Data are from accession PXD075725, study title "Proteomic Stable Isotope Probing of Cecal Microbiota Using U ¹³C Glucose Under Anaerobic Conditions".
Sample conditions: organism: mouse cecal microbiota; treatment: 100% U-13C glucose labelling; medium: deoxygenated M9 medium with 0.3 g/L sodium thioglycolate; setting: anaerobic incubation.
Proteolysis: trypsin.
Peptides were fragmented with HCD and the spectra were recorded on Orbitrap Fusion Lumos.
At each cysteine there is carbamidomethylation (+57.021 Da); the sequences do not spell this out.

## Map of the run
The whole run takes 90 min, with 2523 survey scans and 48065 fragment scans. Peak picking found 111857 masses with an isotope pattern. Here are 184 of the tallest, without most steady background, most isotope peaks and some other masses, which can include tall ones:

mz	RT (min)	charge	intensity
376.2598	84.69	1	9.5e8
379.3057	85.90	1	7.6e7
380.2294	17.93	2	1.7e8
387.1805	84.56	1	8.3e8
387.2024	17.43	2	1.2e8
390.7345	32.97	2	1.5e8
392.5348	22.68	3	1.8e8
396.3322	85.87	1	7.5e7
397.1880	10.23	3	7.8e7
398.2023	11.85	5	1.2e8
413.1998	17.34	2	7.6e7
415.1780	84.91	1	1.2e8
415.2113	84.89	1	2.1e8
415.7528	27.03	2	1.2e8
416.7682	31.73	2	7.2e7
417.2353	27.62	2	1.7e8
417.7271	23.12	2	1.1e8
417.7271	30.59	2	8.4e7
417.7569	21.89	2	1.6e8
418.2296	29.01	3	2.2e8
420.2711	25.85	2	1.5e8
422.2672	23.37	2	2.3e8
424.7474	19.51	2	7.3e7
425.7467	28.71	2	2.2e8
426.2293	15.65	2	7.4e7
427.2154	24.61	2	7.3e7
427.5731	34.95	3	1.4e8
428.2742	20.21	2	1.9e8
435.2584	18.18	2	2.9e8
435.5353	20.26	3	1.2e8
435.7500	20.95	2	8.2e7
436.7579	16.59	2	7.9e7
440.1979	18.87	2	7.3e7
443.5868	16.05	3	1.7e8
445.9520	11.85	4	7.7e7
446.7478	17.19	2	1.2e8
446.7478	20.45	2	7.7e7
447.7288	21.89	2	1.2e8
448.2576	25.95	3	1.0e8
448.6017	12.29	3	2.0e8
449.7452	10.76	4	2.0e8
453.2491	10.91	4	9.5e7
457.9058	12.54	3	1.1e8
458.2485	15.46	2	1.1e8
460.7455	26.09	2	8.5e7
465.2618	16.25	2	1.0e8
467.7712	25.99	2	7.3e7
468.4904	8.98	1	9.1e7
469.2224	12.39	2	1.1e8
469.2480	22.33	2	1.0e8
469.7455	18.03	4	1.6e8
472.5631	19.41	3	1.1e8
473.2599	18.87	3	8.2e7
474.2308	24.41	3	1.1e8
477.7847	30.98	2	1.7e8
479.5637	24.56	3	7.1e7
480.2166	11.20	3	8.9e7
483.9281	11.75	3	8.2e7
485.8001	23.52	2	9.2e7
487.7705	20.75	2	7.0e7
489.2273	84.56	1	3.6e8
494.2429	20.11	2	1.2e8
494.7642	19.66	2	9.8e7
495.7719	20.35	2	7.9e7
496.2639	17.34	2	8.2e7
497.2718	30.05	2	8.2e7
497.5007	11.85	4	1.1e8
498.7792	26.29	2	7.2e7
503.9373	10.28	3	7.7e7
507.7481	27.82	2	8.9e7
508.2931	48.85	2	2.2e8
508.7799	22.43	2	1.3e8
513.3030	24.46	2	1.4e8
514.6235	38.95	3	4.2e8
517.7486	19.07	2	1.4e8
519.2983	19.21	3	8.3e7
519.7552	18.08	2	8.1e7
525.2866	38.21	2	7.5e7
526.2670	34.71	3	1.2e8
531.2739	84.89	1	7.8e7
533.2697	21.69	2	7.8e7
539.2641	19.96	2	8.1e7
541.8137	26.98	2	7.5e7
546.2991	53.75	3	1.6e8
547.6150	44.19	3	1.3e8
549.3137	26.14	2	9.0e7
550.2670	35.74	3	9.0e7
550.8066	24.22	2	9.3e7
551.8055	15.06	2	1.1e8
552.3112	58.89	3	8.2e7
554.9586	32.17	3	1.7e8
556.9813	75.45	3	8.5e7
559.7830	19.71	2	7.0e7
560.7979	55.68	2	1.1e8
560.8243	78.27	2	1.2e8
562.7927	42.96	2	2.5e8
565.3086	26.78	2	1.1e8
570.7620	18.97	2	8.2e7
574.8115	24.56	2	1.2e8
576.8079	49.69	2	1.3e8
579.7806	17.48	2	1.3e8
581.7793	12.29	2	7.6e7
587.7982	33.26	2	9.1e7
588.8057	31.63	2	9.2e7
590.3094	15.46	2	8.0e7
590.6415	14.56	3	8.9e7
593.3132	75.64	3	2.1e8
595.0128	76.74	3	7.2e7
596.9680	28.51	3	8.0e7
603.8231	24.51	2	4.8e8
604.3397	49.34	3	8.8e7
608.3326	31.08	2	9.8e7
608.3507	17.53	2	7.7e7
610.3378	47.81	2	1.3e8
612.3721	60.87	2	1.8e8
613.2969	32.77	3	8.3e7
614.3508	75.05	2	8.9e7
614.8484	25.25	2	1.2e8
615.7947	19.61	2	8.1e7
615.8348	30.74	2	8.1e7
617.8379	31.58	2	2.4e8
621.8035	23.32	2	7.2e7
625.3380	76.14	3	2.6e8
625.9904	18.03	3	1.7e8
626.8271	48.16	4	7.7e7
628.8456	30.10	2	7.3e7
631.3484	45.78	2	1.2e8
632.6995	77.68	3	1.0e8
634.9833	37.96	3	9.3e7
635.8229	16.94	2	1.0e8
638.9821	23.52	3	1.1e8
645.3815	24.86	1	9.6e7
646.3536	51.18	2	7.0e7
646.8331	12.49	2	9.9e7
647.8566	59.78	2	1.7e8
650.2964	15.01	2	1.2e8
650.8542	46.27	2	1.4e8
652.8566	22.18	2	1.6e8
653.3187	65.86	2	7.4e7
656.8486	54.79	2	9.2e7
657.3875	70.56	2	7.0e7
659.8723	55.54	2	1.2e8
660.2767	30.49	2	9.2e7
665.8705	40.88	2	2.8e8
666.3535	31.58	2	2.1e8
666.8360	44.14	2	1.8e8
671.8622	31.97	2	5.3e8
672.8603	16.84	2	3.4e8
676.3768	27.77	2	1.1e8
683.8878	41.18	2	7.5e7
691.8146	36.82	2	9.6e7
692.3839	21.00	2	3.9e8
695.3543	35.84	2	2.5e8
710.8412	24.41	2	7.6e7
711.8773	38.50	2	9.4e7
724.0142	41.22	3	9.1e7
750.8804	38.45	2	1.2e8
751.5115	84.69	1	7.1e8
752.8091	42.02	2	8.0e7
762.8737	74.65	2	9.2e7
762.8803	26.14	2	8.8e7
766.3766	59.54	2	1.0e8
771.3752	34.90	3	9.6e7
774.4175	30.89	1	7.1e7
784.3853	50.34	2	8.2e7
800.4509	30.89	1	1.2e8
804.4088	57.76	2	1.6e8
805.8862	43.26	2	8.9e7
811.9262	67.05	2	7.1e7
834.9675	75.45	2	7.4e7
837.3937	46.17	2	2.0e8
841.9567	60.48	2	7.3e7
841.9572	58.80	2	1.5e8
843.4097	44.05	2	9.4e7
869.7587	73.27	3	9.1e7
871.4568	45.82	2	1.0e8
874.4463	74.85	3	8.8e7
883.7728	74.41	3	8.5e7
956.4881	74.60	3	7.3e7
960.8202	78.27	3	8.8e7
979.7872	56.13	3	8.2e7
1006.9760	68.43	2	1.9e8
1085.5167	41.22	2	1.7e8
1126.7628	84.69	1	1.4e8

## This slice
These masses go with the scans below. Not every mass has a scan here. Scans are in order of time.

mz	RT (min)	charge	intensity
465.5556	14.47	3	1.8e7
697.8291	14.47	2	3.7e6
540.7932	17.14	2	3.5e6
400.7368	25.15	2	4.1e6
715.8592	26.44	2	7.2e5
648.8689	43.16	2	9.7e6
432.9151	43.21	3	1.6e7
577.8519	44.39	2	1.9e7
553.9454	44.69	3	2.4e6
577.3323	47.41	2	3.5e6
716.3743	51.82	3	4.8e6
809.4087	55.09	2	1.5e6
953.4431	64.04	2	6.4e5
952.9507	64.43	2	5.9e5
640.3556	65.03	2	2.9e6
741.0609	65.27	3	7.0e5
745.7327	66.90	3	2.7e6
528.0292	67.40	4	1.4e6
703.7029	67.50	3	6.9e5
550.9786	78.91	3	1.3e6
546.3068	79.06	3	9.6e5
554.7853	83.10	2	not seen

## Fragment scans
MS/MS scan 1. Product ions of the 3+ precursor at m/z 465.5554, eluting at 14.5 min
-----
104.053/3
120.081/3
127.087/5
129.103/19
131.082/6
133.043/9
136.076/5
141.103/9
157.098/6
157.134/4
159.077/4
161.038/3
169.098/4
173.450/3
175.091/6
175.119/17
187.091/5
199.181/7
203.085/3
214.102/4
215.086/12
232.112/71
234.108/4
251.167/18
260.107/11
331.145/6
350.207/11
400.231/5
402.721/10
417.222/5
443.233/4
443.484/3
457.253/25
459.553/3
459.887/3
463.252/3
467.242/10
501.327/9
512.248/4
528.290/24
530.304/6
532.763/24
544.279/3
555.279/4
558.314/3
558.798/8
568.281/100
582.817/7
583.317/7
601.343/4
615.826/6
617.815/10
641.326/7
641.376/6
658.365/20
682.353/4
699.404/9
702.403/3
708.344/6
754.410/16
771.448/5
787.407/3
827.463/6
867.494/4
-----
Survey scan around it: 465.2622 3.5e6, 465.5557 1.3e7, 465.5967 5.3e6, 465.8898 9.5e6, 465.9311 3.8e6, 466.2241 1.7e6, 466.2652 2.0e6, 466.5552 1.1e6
Suggested sequence: CVAMESTDGLRR - very strong, 99%
Explained peaks: 104.053 [immonium M] | 133.043 [a(1)] | 175.091 [int(AM-CO)] | 175.119 [y(1)] | 203.085 [int(AM)] | 232.112 [a(2)] | 251.167 [y(4)^2] | 260.107 [b(2)] | 331.145 [b(3)] | 402.721 [y(7)^2] | 459.553 [precursor-H2O^3] | 459.887 [precursor-H2O^3 iso1] | 467.242 [y(8)^2] | 501.327 [y(4)] | 532.763 [y(9)^2] | 568.281 [y(10)^2] | 617.815 [y(11)^2] | 787.407 [y(7)-NH3]
Likely also present: KAPEGTGIIAGGPAR (3+, m/z 465.60): 400.231 [y(4)] | 457.253 [y(5)] | 528.290 [y(6)] | 641.326 [b(7)] | 641.376 [y(7)] | 754.410 [b(8)] | 867.494 [b(9)]

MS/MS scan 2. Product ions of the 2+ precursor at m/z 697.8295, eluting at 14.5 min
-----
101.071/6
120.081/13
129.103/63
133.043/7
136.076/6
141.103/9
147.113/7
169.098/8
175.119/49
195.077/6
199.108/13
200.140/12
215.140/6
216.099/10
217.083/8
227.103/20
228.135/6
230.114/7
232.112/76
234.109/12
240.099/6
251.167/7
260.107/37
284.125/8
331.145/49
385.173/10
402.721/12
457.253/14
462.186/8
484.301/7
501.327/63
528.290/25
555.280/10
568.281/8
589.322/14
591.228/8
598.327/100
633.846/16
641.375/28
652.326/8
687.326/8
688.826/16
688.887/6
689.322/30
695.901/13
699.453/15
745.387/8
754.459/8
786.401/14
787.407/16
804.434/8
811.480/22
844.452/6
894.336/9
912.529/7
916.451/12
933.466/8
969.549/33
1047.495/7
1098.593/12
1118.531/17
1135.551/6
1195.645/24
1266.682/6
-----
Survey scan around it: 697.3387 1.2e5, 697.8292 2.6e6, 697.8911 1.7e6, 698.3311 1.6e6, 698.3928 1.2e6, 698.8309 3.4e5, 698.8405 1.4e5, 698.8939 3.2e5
Same neutral mass as scan 1, in a different charge state and at about the same time. Shared peaks include scan 1's b(2), b(3), y(1), y(4), y(7)^2 and y(10)^2.
Suggested sequence: CVAMESTDGLRR - very strong, 99%
Explained peaks: 133.043 [a(1)] | 175.119 [y(1)] | 217.083 [int(ES)] | 232.112 [a(2)] | 260.107 [b(2)] | 331.145 [b(3)] | 402.721 [y(7)^2] | 462.186 [b(4)] | 484.301 [y(4)-NH3] | 501.327 [y(4)] | 568.281 [y(10)^2] | 591.228 [b(5)] | 688.826 [precursor-H2O^2] | 689.322 [precursor-NH3^2] | 787.407 [y(7)-NH3] | 804.434 [y(7)] | 894.336 [b(8)] | 916.451 [y(8)-NH3] | 1047.495 [y(9)-NH3] | 1118.531 [y(10)-NH3] | 1135.551 [y(10)]
Likely also present: KAPEGTGIIAGGPAR (2+, m/z 697.89): 200.140 [b(2)] | 457.253 [y(5)] | 528.290 [y(6)] | 641.375 [y(7)] | 754.459 [y(8)] | 811.480 [y(9)] | 912.529 [y(10)] | 969.549 [y(11)] | 1098.593 [y(12)] | 1195.645 [y(13)] | 1266.682 [y(14)]

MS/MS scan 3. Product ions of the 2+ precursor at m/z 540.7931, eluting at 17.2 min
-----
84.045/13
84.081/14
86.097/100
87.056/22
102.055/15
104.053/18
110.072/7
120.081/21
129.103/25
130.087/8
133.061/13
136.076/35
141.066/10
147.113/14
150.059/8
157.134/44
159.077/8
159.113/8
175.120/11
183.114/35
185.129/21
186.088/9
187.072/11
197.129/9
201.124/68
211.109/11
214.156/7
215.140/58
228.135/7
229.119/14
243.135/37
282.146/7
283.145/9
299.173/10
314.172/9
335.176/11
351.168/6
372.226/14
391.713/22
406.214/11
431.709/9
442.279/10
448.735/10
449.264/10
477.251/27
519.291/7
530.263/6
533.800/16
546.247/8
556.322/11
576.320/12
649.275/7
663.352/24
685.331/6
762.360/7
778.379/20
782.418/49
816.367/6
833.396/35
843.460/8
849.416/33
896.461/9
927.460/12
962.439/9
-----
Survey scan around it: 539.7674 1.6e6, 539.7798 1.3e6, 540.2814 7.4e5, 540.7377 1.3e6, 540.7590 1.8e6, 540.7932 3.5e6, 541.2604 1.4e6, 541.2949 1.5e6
Suggested sequence: ALNPENPVAR - very strong, 98%
Explained peaks: 84.045 [immonium E-H2O] | 86.097 [immonium L/I] | 87.056 [immonium N] | 102.055 [immonium E] | 157.134 [a(2)] | 175.120 [y(1)] | 185.129 [b(2)] | 282.146 [b(3)-NH3] | 299.173 [b(3)] | 391.713 [y(7)^2] | 442.279 [y(4)] | 448.735 [y(8)^2] | 556.322 [y(5)] | 782.418 [y(7)] | 896.461 [y(8)]
Likely also present: EVADSVAAGMK (2+, m/z 539.27): 147.113 [y(1)] | 229.119 [b(2)] | 335.176 [y(3)] | 406.214 [y(4)] | 477.251 [y(5)] | 576.320 [y(6)] | 663.352 [y(7)] | 778.379 [y(8)] | 849.416 [y(9)]

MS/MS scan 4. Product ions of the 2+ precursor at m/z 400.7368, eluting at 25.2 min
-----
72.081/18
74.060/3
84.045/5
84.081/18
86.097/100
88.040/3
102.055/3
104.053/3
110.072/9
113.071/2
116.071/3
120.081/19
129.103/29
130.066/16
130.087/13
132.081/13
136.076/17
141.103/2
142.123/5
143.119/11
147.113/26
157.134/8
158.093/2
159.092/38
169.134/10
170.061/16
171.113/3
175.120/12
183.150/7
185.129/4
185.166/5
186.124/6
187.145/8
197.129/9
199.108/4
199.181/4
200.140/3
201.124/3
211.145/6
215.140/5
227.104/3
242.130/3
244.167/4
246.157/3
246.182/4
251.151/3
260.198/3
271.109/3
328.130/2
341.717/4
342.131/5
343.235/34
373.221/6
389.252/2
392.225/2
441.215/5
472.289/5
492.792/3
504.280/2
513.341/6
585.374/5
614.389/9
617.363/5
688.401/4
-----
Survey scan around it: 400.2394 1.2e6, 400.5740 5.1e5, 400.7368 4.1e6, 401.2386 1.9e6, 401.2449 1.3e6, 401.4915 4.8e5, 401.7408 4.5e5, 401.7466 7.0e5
Suggested sequence: WTGIPVK - very strong, 98%
Explained peaks: 72.081 [immonium V] | 74.060 [immonium T] | 84.081 [immonium K-NH3] | 86.097 [immonium L/I] | 129.103 [y(1)-H2O] | 130.087 [y(1)-NH3] | 143.119 [int(GI-CO)] | 147.113 [y(1)] | 159.092 [immonium W] | 169.134 [int(PV-CO)] | 171.113 [int(GI)] | 183.150 [int(IP-CO)] | 197.129 [int(PV)] | 211.145 [int(IP)] | 246.182 [y(2)] | 343.235 [y(3)] | 392.225 [precursor-NH3^2] | 513.341 [y(5)] | 614.389 [y(6)]

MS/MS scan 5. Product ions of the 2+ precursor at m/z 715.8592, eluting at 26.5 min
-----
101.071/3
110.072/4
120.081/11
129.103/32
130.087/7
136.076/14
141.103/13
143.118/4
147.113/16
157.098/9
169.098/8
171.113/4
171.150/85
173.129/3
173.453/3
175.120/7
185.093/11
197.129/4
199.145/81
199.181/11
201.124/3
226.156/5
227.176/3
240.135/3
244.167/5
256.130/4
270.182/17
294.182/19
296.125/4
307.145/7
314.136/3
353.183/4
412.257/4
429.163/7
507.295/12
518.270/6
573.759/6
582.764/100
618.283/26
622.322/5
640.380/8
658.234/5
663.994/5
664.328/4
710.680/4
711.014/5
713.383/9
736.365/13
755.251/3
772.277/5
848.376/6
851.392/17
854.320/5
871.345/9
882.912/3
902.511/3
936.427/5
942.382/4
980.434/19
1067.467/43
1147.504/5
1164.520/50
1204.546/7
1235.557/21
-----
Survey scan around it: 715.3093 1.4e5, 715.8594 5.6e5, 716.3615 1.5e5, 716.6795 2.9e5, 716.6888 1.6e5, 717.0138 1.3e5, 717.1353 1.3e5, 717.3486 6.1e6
Suggested sequence: IIGEGLTEENAER - strong, 90%
Explained peaks: 175.120 [y(1)] | 199.181 [a(2)] | 227.176 [b(2)] | 618.283 [y(5)] | 848.376 [y(7)] | 1204.546 [y(11)]

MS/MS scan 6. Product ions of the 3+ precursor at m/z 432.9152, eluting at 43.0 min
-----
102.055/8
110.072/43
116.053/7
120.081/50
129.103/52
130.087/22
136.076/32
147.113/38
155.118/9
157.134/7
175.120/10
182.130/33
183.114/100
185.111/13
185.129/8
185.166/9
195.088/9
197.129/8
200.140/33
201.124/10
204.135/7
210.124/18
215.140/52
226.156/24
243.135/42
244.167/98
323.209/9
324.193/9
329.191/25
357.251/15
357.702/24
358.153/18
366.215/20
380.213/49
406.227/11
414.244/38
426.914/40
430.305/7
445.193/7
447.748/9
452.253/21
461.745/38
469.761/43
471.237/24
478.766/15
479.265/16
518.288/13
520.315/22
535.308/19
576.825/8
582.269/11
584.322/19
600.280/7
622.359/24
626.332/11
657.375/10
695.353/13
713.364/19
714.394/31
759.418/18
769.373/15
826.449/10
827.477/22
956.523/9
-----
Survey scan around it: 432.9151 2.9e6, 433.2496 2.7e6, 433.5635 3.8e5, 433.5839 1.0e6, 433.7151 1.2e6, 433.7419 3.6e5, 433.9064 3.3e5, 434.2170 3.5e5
Suggested sequence: QVLELGHYLPK - very strong, 99%
Explained peaks: 102.055 [immonium E] | 110.072 [immonium H] | 129.103 [y(1)-H2O] | 130.087 [y(1)-NH3] | 136.076 [immonium Y] | 147.113 [y(1)] | 195.088 [int(GH)] | 200.140 [a(2)] | 210.124 [b(2)-H2O] | 215.140 [int(LE-CO)] | 226.156 [y(2)-H2O] | 243.135 [int(LE)] | 244.167 [y(2)] | 323.209 [b(3)-H2O] | 324.193 [b(3)-NH3] | 329.191 [y(5)^2] | 357.251 [y(3)] | 357.702 [y(6)^2] | 358.153 [int(GHY)] | 380.213 [b(7)-H2O^2] | 414.244 [y(7)^2] | 426.914 [precursor-H2O^3] | 452.253 [b(4)-H2O] | 461.745 [b(8)-H2O^2] | 469.761 [y(8)-H2O^2] | 471.237 [int(LGHY)] | 478.766 [y(8)^2] | 479.265 [y(8)^2 iso1] | 518.288 [b(9)-H2O^2] | 520.315 [y(4)] | 535.308 [y(9)^2] | 622.359 [b(6)-H2O] | 657.375 [y(5)] | 714.394 [y(6)] | 759.418 [b(7)-H2O] | 827.477 [y(7)] | 956.523 [y(8)]

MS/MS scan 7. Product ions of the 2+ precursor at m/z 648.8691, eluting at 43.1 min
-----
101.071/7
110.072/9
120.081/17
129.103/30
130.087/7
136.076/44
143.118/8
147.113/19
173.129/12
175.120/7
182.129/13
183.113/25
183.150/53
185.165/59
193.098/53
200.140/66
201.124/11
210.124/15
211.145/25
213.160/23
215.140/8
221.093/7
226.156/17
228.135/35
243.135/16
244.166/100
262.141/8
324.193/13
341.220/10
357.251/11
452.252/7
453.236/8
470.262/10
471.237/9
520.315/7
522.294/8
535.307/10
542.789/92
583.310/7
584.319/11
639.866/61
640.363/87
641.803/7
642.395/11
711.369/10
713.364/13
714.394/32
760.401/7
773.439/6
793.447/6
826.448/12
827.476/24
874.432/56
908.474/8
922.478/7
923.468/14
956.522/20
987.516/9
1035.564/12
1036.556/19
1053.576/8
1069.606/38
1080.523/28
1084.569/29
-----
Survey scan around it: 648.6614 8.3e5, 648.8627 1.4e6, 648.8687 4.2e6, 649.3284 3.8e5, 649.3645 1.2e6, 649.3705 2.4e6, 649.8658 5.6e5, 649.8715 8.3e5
Same neutral mass as scan 6, in a different charge state and at about the same time. The peaks in common include that scan's y(1), y(2), y(3), y(4), y(6), y(7), y(8) and y(9)^2.
Suggested sequence: QVLELGHYLPK - very strong, 99%
Explained peaks: 101.071 [a(1)] | 110.072 [immonium H] | 129.103 [y(1)-H2O] | 130.087 [y(1)-NH3] | 136.076 [immonium Y] | 147.113 [y(1)] | 183.150 [int(LP-CO)] | 185.165 [int(VL-CO)] | 200.140 [a(2)] | 210.124 [b(2)-H2O] | 211.145 [int(LP)] | 213.160 [int(VL)] | 215.140 [int(LE-CO)] | 226.156 [y(2)-H2O] | 228.135 [b(2)] | 243.135 [int(LE)] | 244.166 [y(2)] | 324.193 [b(3)-NH3] | 341.220 [b(3)] | 357.251 [y(3)] | 452.252 [b(4)-H2O] | 453.236 [b(4)-NH3] | 470.262 [b(4)] | 471.237 [int(LGHY)] | 520.315 [y(4)] | 535.307 [y(9)^2] | 639.866 [precursor-H2O^2] | 640.363 [b(6)] | 714.394 [y(6)] | 760.401 [b(7)-NH3] | 827.476 [y(7)] | 922.478 [b(8)-H2O] | 923.468 [b(8)-NH3] | 956.522 [y(8)] | 1035.564 [b(9)-H2O] | 1036.556 [b(9)-NH3] | 1053.576 [b(9)] | 1069.606 [y(9)]

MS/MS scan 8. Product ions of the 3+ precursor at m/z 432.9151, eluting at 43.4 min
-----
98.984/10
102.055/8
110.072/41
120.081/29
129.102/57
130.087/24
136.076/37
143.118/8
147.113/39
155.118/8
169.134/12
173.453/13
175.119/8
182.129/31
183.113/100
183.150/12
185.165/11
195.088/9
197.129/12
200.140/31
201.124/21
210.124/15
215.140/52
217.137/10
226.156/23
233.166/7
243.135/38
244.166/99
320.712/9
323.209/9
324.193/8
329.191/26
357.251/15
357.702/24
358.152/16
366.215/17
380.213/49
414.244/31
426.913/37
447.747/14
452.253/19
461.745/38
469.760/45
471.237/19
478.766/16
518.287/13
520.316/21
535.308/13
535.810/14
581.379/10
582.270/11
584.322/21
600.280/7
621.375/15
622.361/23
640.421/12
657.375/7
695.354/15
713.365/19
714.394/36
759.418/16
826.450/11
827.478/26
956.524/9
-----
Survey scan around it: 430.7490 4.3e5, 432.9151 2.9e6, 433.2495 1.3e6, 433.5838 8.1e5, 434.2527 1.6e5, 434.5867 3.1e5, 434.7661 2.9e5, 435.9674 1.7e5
The same neutral mass as scan 7, at another charge and at about the same time. Recurring here: that scan's y(1), y(2), y(3), y(4), y(6), y(7), y(8) and y(9)^2.
Suggested sequence: QVLELGHYLPK - very strong, 99%
Explained peaks: 102.055 [immonium E] | 110.072 [immonium H] | 129.102 [y(1)-H2O] | 130.087 [y(1)-NH3] | 136.076 [immonium Y] | 147.113 [y(1)] | 195.088 [int(GH)] | 200.140 [a(2)] | 210.124 [b(2)-H2O] | 215.140 [int(LE-CO)] | 226.156 [y(2)-H2O] | 243.135 [int(LE)] | 244.166 [y(2)] | 323.209 [b(3)-H2O] | 324.193 [b(3)-NH3] | 329.191 [y(5)^2] | 357.251 [y(3)] | 357.702 [y(6)^2] | 358.152 [int(GHY)] | 380.213 [b(7)-H2O^2] | 414.244 [y(7)^2] | 426.913 [precursor-H2O^3] | 452.253 [b(4)-H2O] | 461.745 [b(8)-H2O^2] | 469.760 [y(8)-H2O^2] | 471.237 [int(LGHY)] | 478.766 [y(8)^2] | 518.287 [b(9)-H2O^2] | 520.316 [y(4)] | 535.308 [y(9)^2] | 535.810 [y(9)^2 iso1] | 622.361 [b(6)-H2O] | 657.375 [y(5)] | 714.394 [y(6)] | 759.418 [b(7)-H2O] | 827.478 [y(7)] | 956.524 [y(8)]

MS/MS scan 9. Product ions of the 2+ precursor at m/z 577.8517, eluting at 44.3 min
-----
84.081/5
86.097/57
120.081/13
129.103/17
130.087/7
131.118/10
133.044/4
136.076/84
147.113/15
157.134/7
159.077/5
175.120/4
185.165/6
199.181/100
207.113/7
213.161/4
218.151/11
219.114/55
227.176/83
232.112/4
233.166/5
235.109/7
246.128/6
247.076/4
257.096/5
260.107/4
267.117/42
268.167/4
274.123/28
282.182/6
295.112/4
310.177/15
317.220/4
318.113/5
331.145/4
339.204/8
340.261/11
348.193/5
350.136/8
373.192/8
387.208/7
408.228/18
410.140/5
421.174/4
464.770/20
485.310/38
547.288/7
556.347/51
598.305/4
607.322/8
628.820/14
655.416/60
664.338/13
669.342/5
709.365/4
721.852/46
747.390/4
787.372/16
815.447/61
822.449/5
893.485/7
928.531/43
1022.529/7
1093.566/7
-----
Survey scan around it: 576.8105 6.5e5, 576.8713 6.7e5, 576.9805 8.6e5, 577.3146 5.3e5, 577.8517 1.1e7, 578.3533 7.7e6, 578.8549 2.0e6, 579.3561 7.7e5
Suggested sequence: LLLCVAPAVAK - very strong, 99%
Explained peaks: 84.081 [immonium K-NH3] | 86.097 [immonium L/I] | 129.103 [y(1)-H2O] | 130.087 [y(1)-NH3] | 133.044 [immonium C(cam)] | 147.113 [y(1)] | 199.181 [a(2)] | 218.151 [y(2)] | 227.176 [b(2)] | 232.112 [int(CV-CO)] | 246.128 [int(LC-CO)] | 260.107 [int(CV)] | 268.167 [int(VAP)] | 274.123 [int(LC)] | 317.220 [y(3)] | 331.145 [int(CVA)] | 339.204 [int(VAPA)] | 340.261 [b(3)] | 373.192 [int(LCV)] | 387.208 [int(LLC)] | 408.228 [y(8)^2] | 464.770 [y(9)^2] | 485.310 [y(5)] | 556.347 [y(6)] | 655.416 [y(7)] | 815.447 [y(8)] | 928.531 [y(9)]

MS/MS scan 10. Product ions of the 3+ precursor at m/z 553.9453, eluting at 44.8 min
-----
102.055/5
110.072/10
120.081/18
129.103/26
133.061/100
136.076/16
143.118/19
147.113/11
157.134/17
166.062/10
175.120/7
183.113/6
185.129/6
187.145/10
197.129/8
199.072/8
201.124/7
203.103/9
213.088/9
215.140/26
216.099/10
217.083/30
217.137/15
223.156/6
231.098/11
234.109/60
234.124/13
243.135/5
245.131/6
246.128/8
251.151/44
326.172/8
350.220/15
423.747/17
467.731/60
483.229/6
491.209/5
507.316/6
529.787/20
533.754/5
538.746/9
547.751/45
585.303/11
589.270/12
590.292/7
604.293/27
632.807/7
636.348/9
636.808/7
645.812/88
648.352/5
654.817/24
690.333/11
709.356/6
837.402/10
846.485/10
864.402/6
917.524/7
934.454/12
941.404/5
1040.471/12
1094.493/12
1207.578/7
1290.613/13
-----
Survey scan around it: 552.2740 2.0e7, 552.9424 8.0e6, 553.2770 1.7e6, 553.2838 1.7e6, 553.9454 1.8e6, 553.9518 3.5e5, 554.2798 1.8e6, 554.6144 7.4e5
Suggested sequence: ELTEEPDPIDAFKR - strong, 90%
Explained peaks: 102.055 [a(1)] | 120.081 [immonium F] | 175.120 [y(1)] | 215.140 [a(2)] | 243.135 [b(2)] | 326.172 [b(3)-H2O] | 423.747 [y(7)^2] | 529.787 [y(9)^2] | 585.303 [y(10)-H2O^2] | 636.348 [y(5)] | 709.356 [y(12)^2] | 846.485 [y(7)]

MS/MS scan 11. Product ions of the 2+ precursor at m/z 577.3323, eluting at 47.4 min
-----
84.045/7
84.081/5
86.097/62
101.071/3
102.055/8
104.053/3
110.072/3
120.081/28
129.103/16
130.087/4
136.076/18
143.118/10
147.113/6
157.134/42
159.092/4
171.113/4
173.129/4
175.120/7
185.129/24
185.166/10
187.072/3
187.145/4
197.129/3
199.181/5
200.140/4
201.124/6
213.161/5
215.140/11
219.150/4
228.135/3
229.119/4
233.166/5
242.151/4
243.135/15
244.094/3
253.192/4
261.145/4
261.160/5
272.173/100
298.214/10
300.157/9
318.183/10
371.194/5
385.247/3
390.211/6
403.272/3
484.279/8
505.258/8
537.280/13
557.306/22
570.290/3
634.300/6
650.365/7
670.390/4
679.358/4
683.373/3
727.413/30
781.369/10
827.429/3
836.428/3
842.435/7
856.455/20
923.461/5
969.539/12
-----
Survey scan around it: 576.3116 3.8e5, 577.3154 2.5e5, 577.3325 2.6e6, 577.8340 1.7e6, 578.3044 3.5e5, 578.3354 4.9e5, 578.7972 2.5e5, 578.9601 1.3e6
Suggested sequence: AIIEGIGLDPR - very strong, 99%
Explained peaks: 84.045 [immonium E-H2O] | 86.097 [immonium L/I] | 102.055 [immonium E] | 143.118 [int(GI-CO)] | 157.134 [a(2)] | 171.113 [int(GI)] | 175.120 [y(1)] | 185.129 [b(2)] | 187.072 [int(EG)] | 201.124 [int(LD-CO)] | 215.140 [int(IE-CO)] | 228.135 [int(GIG)] | 229.119 [int(LD)] | 243.135 [int(IE)] | 272.173 [y(2)] | 298.214 [b(3)] | 300.157 [int(IEG)] | 484.279 [b(5)] | 557.306 [y(5)] | 670.390 [y(6)] | 727.413 [y(7)] | 856.455 [y(8)] | 969.539 [y(9)]

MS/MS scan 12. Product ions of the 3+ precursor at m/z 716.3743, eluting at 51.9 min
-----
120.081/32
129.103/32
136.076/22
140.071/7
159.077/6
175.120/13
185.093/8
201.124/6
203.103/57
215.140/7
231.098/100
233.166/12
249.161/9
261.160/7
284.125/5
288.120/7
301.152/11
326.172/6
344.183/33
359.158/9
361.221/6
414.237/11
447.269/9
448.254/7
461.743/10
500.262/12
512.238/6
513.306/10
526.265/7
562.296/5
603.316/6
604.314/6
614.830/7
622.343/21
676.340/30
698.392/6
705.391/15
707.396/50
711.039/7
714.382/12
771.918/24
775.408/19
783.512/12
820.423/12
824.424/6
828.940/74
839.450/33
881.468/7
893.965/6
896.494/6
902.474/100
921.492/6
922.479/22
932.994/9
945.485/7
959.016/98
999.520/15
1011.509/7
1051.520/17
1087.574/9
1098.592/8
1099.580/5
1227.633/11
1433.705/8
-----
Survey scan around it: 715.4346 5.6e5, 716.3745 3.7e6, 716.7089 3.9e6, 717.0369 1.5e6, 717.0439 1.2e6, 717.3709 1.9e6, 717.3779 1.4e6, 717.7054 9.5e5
Suggested sequence: TELFNEGIRPAVDSGLSVSR - very strong, 99%
Explained peaks: 120.081 [immonium F] | 175.120 [y(1)] | 201.124 [int(LS)] | 203.103 [a(2)] | 231.098 [b(2)] | 233.166 [int(LF-CO)] | 261.160 [int(LF)] | 326.172 [b(3)-H2O] | 344.183 [b(3)] | 359.158 [int(VDSG)] | 361.221 [y(3)] | 448.254 [y(4)] | 622.343 [y(12)^2] | 698.392 [y(14)-H2O^2] | 705.391 [y(7)] | 707.396 [y(14)^2] | 771.918 [y(15)^2] | 820.423 [y(8)] | 828.940 [y(16)^2] | 902.474 [y(17)^2] | 959.016 [y(18)^2] | 1087.574 [y(11)]

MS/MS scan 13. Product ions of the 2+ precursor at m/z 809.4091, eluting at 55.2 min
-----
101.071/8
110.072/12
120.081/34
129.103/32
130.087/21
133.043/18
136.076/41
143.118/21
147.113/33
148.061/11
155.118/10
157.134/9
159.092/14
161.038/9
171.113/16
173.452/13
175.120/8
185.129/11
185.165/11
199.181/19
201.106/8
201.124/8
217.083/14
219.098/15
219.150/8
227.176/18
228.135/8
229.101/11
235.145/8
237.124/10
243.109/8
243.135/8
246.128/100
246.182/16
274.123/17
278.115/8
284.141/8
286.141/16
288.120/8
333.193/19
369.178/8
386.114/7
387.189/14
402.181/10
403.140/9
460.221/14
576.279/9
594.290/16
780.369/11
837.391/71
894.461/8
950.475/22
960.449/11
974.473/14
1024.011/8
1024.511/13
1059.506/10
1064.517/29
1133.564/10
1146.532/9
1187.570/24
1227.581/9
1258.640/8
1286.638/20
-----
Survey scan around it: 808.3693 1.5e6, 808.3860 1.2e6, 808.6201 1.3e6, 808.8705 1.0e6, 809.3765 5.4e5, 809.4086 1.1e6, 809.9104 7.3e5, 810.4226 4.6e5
Suggested sequence: IDEARPYDVAGVLAE - strong, 90%
Explained peaks: 136.076 [immonium Y] | 148.061 [y(1)] | 201.124 [a(2)] | 219.098 [y(2)] | 594.290 [b(11)^2] | 960.449 [b(8)] | 1059.506 [b(9)] | 1187.570 [b(11)] | 1258.640 [a(12)] | 1286.638 [b(12)]

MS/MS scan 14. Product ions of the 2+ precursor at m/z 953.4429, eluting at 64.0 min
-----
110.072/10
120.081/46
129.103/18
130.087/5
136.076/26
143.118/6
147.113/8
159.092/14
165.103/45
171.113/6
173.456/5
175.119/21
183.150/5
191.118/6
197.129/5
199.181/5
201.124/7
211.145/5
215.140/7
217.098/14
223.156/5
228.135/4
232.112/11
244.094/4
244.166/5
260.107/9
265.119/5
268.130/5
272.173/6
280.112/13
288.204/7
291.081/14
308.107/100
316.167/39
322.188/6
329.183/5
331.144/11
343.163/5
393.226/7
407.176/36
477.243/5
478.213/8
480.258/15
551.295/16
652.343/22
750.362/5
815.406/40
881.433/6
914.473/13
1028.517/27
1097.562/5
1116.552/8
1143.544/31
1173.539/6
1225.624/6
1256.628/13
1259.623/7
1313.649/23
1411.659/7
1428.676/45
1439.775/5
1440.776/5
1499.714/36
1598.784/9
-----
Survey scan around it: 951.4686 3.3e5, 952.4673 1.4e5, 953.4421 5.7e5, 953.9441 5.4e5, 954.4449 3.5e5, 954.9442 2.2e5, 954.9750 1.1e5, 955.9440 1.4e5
Suggested sequence: FCVAN[Deamidated]GIDNVYTASAFR - very strong, 99%
Explained peaks: 120.081 [immonium F] | 136.076 [immonium Y] | 143.118 [int(VA-CO)] | 171.113 [int(VA)] | 175.119 [y(1)] | 232.112 [int(CV-CO)] | 244.094 [int(AN[Deamidated]G)] | 260.107 [int(CV)] | 265.119 [int(YT)] | 280.112 [a(2)] | 308.107 [b(2)] | 322.188 [y(2)] | 331.144 [int(CVA)] | 343.163 [int(IDN)] | 393.226 [y(3)] | 407.176 [b(3)] | 478.213 [b(4)] | 480.258 [y(4)] | 551.295 [y(5)] | 652.343 [y(6)] | 750.362 [y(14)^2] | 815.406 [y(7)] | 914.473 [y(8)] | 1028.517 [y(9)] | 1143.544 [y(10)] | 1256.628 [y(11)] | 1313.649 [y(12)] | 1411.659 [y(13)-NH3] | 1428.676 [y(13)] | 1499.714 [y(14)] | 1598.784 [y(15)]

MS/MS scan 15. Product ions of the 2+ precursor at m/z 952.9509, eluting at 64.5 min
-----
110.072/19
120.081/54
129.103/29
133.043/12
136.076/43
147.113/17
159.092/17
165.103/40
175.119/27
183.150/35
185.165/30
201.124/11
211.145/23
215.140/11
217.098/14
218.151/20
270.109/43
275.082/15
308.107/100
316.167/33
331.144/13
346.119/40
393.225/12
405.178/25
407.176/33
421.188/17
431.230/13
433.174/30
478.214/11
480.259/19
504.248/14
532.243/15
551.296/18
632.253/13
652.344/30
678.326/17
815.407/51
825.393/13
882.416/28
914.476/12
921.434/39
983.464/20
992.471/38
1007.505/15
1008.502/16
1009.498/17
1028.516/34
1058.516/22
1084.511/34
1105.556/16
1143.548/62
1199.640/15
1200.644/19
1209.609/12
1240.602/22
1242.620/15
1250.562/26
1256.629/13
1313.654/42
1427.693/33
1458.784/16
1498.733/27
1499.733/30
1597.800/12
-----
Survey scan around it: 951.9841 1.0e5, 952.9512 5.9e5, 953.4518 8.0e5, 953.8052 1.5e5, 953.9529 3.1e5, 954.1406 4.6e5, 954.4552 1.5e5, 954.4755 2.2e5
Relative to scan 14, this peptide measures about 0.98 Da lighter. The peaks in common include scan 14's y(5), y(6), y(7), y(8), y(9), y(10), y(11) and y(12). Moved by the same mass: that scan's y(13) to 1427.693, y(14) to 1498.733, y(15) to 1597.800.
Suggested sequence: FCVANGIDNVYTASAFR - very strong, 99%
Explained peaks: 120.081 [immonium F] | 133.043 [immonium C(cam)] | 136.076 [immonium Y] | 175.119 [y(1)] | 308.107 [b(2)] | 331.144 [int(CVA)] | 393.225 [y(3)] | 407.176 [b(3)] | 478.214 [b(4)] | 480.259 [y(4)] | 551.296 [y(5)] | 632.253 [b(6)-NH3] | 652.344 [y(6)] | 815.407 [y(7)] | 914.476 [y(8)] | 1028.516 [y(9)] | 1143.548 [y(10)] | 1256.629 [y(11)] | 1313.654 [y(12)] | 1427.693 [y(13)] | 1498.733 [y(14)] | 1499.733 [y(14) iso1] | 1597.800 [y(15)]

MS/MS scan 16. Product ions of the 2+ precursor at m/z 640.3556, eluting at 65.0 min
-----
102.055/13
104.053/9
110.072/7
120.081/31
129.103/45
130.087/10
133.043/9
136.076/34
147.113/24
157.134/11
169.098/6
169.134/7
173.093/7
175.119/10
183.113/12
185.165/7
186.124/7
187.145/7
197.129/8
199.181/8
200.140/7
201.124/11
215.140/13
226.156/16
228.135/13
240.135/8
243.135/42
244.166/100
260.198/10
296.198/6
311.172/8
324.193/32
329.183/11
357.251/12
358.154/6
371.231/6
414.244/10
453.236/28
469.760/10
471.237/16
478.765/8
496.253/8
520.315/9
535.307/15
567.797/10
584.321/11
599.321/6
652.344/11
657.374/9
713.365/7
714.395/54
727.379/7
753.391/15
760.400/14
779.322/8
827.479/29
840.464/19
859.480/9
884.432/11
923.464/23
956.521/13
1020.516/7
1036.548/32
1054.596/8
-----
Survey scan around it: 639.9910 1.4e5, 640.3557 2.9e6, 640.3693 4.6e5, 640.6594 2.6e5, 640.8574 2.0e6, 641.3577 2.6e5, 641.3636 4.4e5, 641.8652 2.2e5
Compared with scan 8, this peptide measures about 17.03 Da lighter. The peaks in common include that scan's y(4), y(5), y(6), y(7), y(7)^2, y(8), y(8)^2 and y(9)^2.
Suggested sequence: [Gln->pyro-Glu]-QVLELGHYLPK - very strong, 99%
Explained peaks: 102.055 [immonium E] | 110.072 [immonium H] | 129.103 [y(1)-H2O] | 130.087 [y(1)-NH3] | 136.076 [immonium Y] | 147.113 [y(1)] | 183.113 [a(2)] | 215.140 [int(LE-CO)] | 226.156 [y(2)-H2O] | 243.135 [int(LE)] | 244.166 [y(2)] | 296.198 [a(3)] | 324.193 [b(3)] | 357.251 [y(3)] | 358.154 [int(GHY)] | 414.244 [y(7)^2] | 453.236 [b(4)] | 469.760 [y(8)-H2O^2] | 471.237 [int(LGHY)] | 478.765 [y(8)^2] | 520.315 [y(4)] | 535.307 [y(9)^2] | 657.374 [y(5)] | 714.395 [y(6)] | 760.400 [b(7)] | 827.479 [y(7)] | 923.464 [b(8)] | 956.521 [y(8)] | 1036.548 [b(9)]

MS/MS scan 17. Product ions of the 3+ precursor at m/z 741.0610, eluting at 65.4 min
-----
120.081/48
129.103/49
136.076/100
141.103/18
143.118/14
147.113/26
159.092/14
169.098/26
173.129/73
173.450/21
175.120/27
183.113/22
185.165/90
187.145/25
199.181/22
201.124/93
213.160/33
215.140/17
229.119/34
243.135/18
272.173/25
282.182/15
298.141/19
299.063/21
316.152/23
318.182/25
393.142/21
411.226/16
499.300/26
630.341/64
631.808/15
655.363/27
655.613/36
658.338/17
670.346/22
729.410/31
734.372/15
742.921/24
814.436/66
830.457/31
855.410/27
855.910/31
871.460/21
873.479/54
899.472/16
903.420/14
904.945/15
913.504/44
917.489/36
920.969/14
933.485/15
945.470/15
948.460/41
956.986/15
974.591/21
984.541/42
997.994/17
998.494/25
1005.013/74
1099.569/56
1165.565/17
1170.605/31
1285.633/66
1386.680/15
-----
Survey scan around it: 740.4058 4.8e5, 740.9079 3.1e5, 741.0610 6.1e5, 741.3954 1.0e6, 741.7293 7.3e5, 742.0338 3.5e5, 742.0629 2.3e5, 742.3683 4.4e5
Suggested sequence: IVPALEKEFNYSTVMQVPR - very strong, 99%
Explained peaks: 120.081 [immonium F] | 136.076 [immonium Y] | 175.120 [y(1)] | 185.165 [a(2)] | 213.160 [b(2)] | 272.173 [y(2)] | 282.182 [int(PAL)] | 411.226 [int(PALE)] | 499.300 [y(4)] | 630.341 [y(5)] | 670.346 [y(17)^3] | 729.410 [y(6)] | 830.457 [y(7)] | 855.910 [y(14)-NH3^2] | 899.472 [y(8)-H2O] | 917.489 [y(8)] | 920.969 [y(15)^2] | 1005.013 [y(17)^2]

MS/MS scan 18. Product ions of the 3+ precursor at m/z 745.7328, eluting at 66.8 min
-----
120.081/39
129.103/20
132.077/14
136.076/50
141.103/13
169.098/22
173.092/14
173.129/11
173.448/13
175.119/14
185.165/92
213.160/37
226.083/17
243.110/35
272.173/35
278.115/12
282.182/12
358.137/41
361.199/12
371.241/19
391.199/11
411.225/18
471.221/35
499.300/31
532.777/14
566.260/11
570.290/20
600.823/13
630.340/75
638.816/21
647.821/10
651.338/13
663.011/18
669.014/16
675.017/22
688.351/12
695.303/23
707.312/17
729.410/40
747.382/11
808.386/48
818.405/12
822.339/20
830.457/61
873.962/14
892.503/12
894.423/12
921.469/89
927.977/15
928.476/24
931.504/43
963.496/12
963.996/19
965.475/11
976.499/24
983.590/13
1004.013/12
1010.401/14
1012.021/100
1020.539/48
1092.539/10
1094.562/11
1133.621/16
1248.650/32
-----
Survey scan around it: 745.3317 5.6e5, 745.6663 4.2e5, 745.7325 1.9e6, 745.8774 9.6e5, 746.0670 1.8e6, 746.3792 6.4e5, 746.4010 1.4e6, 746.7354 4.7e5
Suggested sequence: unidentified

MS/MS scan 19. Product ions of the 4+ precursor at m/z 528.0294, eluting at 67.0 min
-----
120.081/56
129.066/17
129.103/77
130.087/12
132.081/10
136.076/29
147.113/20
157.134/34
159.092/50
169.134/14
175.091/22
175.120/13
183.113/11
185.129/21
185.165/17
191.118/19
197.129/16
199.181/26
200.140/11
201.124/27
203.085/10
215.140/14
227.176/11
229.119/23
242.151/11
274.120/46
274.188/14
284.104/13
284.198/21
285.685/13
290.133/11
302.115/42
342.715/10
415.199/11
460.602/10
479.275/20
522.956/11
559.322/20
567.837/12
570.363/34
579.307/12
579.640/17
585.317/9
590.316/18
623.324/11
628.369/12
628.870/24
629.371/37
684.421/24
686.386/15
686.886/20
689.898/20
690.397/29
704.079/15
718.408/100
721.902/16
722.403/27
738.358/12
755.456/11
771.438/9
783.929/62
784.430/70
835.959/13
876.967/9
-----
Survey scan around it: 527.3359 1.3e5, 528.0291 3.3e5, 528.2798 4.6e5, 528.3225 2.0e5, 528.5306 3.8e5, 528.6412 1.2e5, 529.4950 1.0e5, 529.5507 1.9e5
Suggested sequence: GALDWMGPFHDAIKPVVQK - very strong, 99%
Explained peaks: 120.081 [immonium F] | 129.066 [b(2)] | 129.103 [y(1)-H2O] | 130.087 [y(1)-NH3] | 147.113 [y(1)] | 159.092 [immonium W] | 242.151 [b(3)] | 285.685 [y(5)^2] | 415.199 [int(LDW)] | 479.275 [y(13)^3] | 522.956 [y(14)^3] | 559.322 [y(10)-NH3^2] | 567.837 [y(10)^2] | 570.363 [y(5)] | 623.324 [y(16)^3] | 689.898 [y(12)^2] | 690.397 [y(12)^2 iso1] | 718.408 [y(13)^2] | 783.929 [y(14)^2] | 784.430 [y(14)^2 iso1] | 876.967 [y(15)^2]

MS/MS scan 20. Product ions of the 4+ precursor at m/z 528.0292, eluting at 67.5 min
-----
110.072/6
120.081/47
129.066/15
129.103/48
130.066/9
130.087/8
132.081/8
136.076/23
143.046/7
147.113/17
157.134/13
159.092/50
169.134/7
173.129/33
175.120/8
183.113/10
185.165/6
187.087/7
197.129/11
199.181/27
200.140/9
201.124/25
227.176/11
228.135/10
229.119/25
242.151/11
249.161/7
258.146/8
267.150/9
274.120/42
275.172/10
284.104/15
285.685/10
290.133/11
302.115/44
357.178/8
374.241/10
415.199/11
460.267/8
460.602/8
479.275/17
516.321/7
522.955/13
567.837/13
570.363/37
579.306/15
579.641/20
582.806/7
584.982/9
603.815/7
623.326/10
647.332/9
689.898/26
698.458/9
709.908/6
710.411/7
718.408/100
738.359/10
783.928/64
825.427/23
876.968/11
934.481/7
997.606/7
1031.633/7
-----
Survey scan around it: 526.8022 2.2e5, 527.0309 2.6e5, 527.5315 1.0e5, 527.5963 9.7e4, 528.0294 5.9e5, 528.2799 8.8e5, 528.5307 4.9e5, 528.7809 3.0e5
The same precursor as scan 19 and at about the same time. The peaks in common include scan 19's y(10)^2, y(12)^2, y(13)^2, y(13)^3, y(14)^2, y(14)^3, y(15)^2 and y(16)^3.
Suggested sequence: GALDWMGPFHDAIKPVVQK - very strong, 99%
Explained peaks: 110.072 [immonium H] | 120.081 [immonium F] | 129.066 [b(2)] | 129.103 [y(1)-H2O] | 130.087 [y(1)-NH3] | 147.113 [y(1)] | 159.092 [immonium W] | 169.134 [int(PV-CO)] | 197.129 [int(PV)] | 200.140 [int(VQ-CO)] | 201.124 [int(LD-CO)] | 228.135 [int(VQ)] | 229.119 [int(LD)] | 242.151 [b(3)] | 258.146 [y(2)-NH3] | 274.120 [int(DW-CO)] | 275.172 [y(2)] | 285.685 [y(5)^2] | 302.115 [int(DW)] | 357.178 [b(4)] | 374.241 [y(3)] | 415.199 [int(LDW)] | 460.267 [y(12)^3] | 460.602 [y(12)^3 iso1] | 479.275 [y(13)^3] | 522.955 [y(14)^3] | 567.837 [y(10)^2] | 570.363 [y(5)] | 584.982 [y(15)^3] | 623.326 [y(16)^3] | 689.898 [y(12)^2] | 698.458 [y(6)] | 718.408 [y(13)^2] | 783.928 [y(14)^2] | 876.968 [y(15)^2] | 934.481 [y(16)^2] | 997.606 [y(9)]

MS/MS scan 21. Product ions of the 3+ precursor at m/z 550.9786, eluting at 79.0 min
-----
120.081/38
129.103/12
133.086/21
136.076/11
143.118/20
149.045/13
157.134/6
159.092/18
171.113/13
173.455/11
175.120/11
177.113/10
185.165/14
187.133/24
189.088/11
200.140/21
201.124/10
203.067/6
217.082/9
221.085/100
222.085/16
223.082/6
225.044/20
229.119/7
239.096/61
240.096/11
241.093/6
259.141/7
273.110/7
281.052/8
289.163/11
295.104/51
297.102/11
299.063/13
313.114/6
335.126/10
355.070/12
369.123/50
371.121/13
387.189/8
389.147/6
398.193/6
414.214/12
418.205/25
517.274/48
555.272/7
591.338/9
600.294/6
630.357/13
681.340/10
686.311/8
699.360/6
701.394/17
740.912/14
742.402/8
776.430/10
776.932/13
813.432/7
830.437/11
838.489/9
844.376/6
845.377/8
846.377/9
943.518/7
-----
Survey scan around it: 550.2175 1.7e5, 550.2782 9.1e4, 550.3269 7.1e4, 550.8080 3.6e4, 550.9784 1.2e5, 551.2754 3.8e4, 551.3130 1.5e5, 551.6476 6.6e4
Suggested sequence: VADAITEIFNLFK[Methyl]R - very weak, 25%
Explained peaks: 120.081 [immonium F] | 143.118 [a(2)] | 171.113 [b(2)] | 175.120 [y(1)] | 591.338 [y(9)^2] | 740.912 [y(12)^2] | 776.430 [y(13)^2] | 776.932 [y(13)^2 iso1] | 813.432 [b(8)] | 838.489 [y(6)]

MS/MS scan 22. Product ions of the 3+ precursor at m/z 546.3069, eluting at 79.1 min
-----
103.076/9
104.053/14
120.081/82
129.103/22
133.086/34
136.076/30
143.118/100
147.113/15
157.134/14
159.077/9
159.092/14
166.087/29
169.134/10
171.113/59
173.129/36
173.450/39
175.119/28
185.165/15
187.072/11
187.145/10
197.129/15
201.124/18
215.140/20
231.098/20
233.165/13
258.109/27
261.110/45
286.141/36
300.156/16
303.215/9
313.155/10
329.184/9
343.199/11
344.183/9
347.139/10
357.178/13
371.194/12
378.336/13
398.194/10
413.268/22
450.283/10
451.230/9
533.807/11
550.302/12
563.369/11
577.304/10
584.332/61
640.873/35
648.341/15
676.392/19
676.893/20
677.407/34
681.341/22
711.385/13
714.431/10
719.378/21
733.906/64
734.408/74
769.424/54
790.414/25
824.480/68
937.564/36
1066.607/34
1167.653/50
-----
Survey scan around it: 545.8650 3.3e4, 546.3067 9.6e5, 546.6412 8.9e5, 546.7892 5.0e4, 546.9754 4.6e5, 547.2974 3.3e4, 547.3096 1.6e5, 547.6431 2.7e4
Suggested sequence: VADAITEIFNLFKR - very strong, 99%
Explained peaks: 120.081 [immonium F] | 143.118 [a(2)] | 159.077 [int(AD-CO)] | 171.113 [b(2)] | 175.119 [y(1)] | 187.072 [int(AD)] | 187.145 [int(IT-CO)] | 197.129 [int(IT-H2O)] | 215.140 [int(IT)] | 231.098 [int(TE)] | 258.109 [int(ADA)] | 286.141 [b(3)] | 300.156 [int(DAI)] | 303.215 [y(2)] | 329.184 [a(4)] | 344.183 [int(ITE)] | 357.178 [b(4)] | 371.194 [int(ADAI)] | 450.283 [y(3)] | 533.807 [y(8)^2] | 563.369 [y(4)] | 584.332 [y(9)^2] | 640.873 [y(10)^2] | 676.392 [y(11)^2] | 676.893 [y(11)^2 iso1] | 677.407 [y(5)] | 733.906 [y(12)^2] | 734.408 [y(12)^2 iso1] | 769.424 [y(13)^2] | 824.480 [y(6)] | 937.564 [y(7)] | 1066.607 [y(8)] | 1167.653 [y(9)]

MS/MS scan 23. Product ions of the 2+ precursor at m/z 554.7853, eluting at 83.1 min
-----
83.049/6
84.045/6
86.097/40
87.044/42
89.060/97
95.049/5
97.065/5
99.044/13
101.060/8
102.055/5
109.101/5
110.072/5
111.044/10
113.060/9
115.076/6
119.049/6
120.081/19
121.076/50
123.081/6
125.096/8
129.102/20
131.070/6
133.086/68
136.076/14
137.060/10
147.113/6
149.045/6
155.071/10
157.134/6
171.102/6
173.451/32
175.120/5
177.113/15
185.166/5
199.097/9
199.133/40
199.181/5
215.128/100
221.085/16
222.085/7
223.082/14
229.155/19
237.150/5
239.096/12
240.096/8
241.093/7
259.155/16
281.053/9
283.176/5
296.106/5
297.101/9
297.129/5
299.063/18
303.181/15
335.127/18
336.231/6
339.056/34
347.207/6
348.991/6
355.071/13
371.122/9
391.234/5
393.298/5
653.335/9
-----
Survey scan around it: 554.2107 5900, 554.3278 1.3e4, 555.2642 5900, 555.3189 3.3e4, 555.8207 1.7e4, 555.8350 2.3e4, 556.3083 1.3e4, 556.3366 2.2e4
Suggested sequence: no confident match

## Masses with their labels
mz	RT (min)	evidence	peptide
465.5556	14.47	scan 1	CVAMESTDGLRR
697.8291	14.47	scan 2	CVAMESTDGLRR
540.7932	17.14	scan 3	ALNPENPVAR
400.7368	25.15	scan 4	WTGIPVK
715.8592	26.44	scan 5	IIGEGLTEENAER
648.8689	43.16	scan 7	QVLELGHYLPK
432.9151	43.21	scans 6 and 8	QVLELGHYLPK
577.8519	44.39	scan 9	LLLCVAPAVAK
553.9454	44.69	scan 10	ELTEEPDPIDAFKR
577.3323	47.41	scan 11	AIIEGIGLDPR
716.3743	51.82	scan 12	TELFNEGIRPAVDSGLSVSR
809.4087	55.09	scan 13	IDEARPYDVAGVLAE
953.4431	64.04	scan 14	FCVAN[Deamidated]GIDNVYTASAFR
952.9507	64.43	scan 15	FCVANGIDNVYTASAFR
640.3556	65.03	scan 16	[Gln->pyro-Glu]-QVLELGHYLPK
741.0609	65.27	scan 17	IVPALEKEFNYSTVMQVPR
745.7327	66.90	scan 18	unknown
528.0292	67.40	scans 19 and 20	GALDWMGPFHDAIKPVVQK
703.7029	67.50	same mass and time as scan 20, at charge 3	GALDWMGPFHDAIKPVVQK
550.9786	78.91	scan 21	VADAITEIFNLFK[Methyl]R (only a guess)
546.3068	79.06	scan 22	VADAITEIFNLFKR
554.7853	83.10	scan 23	unknown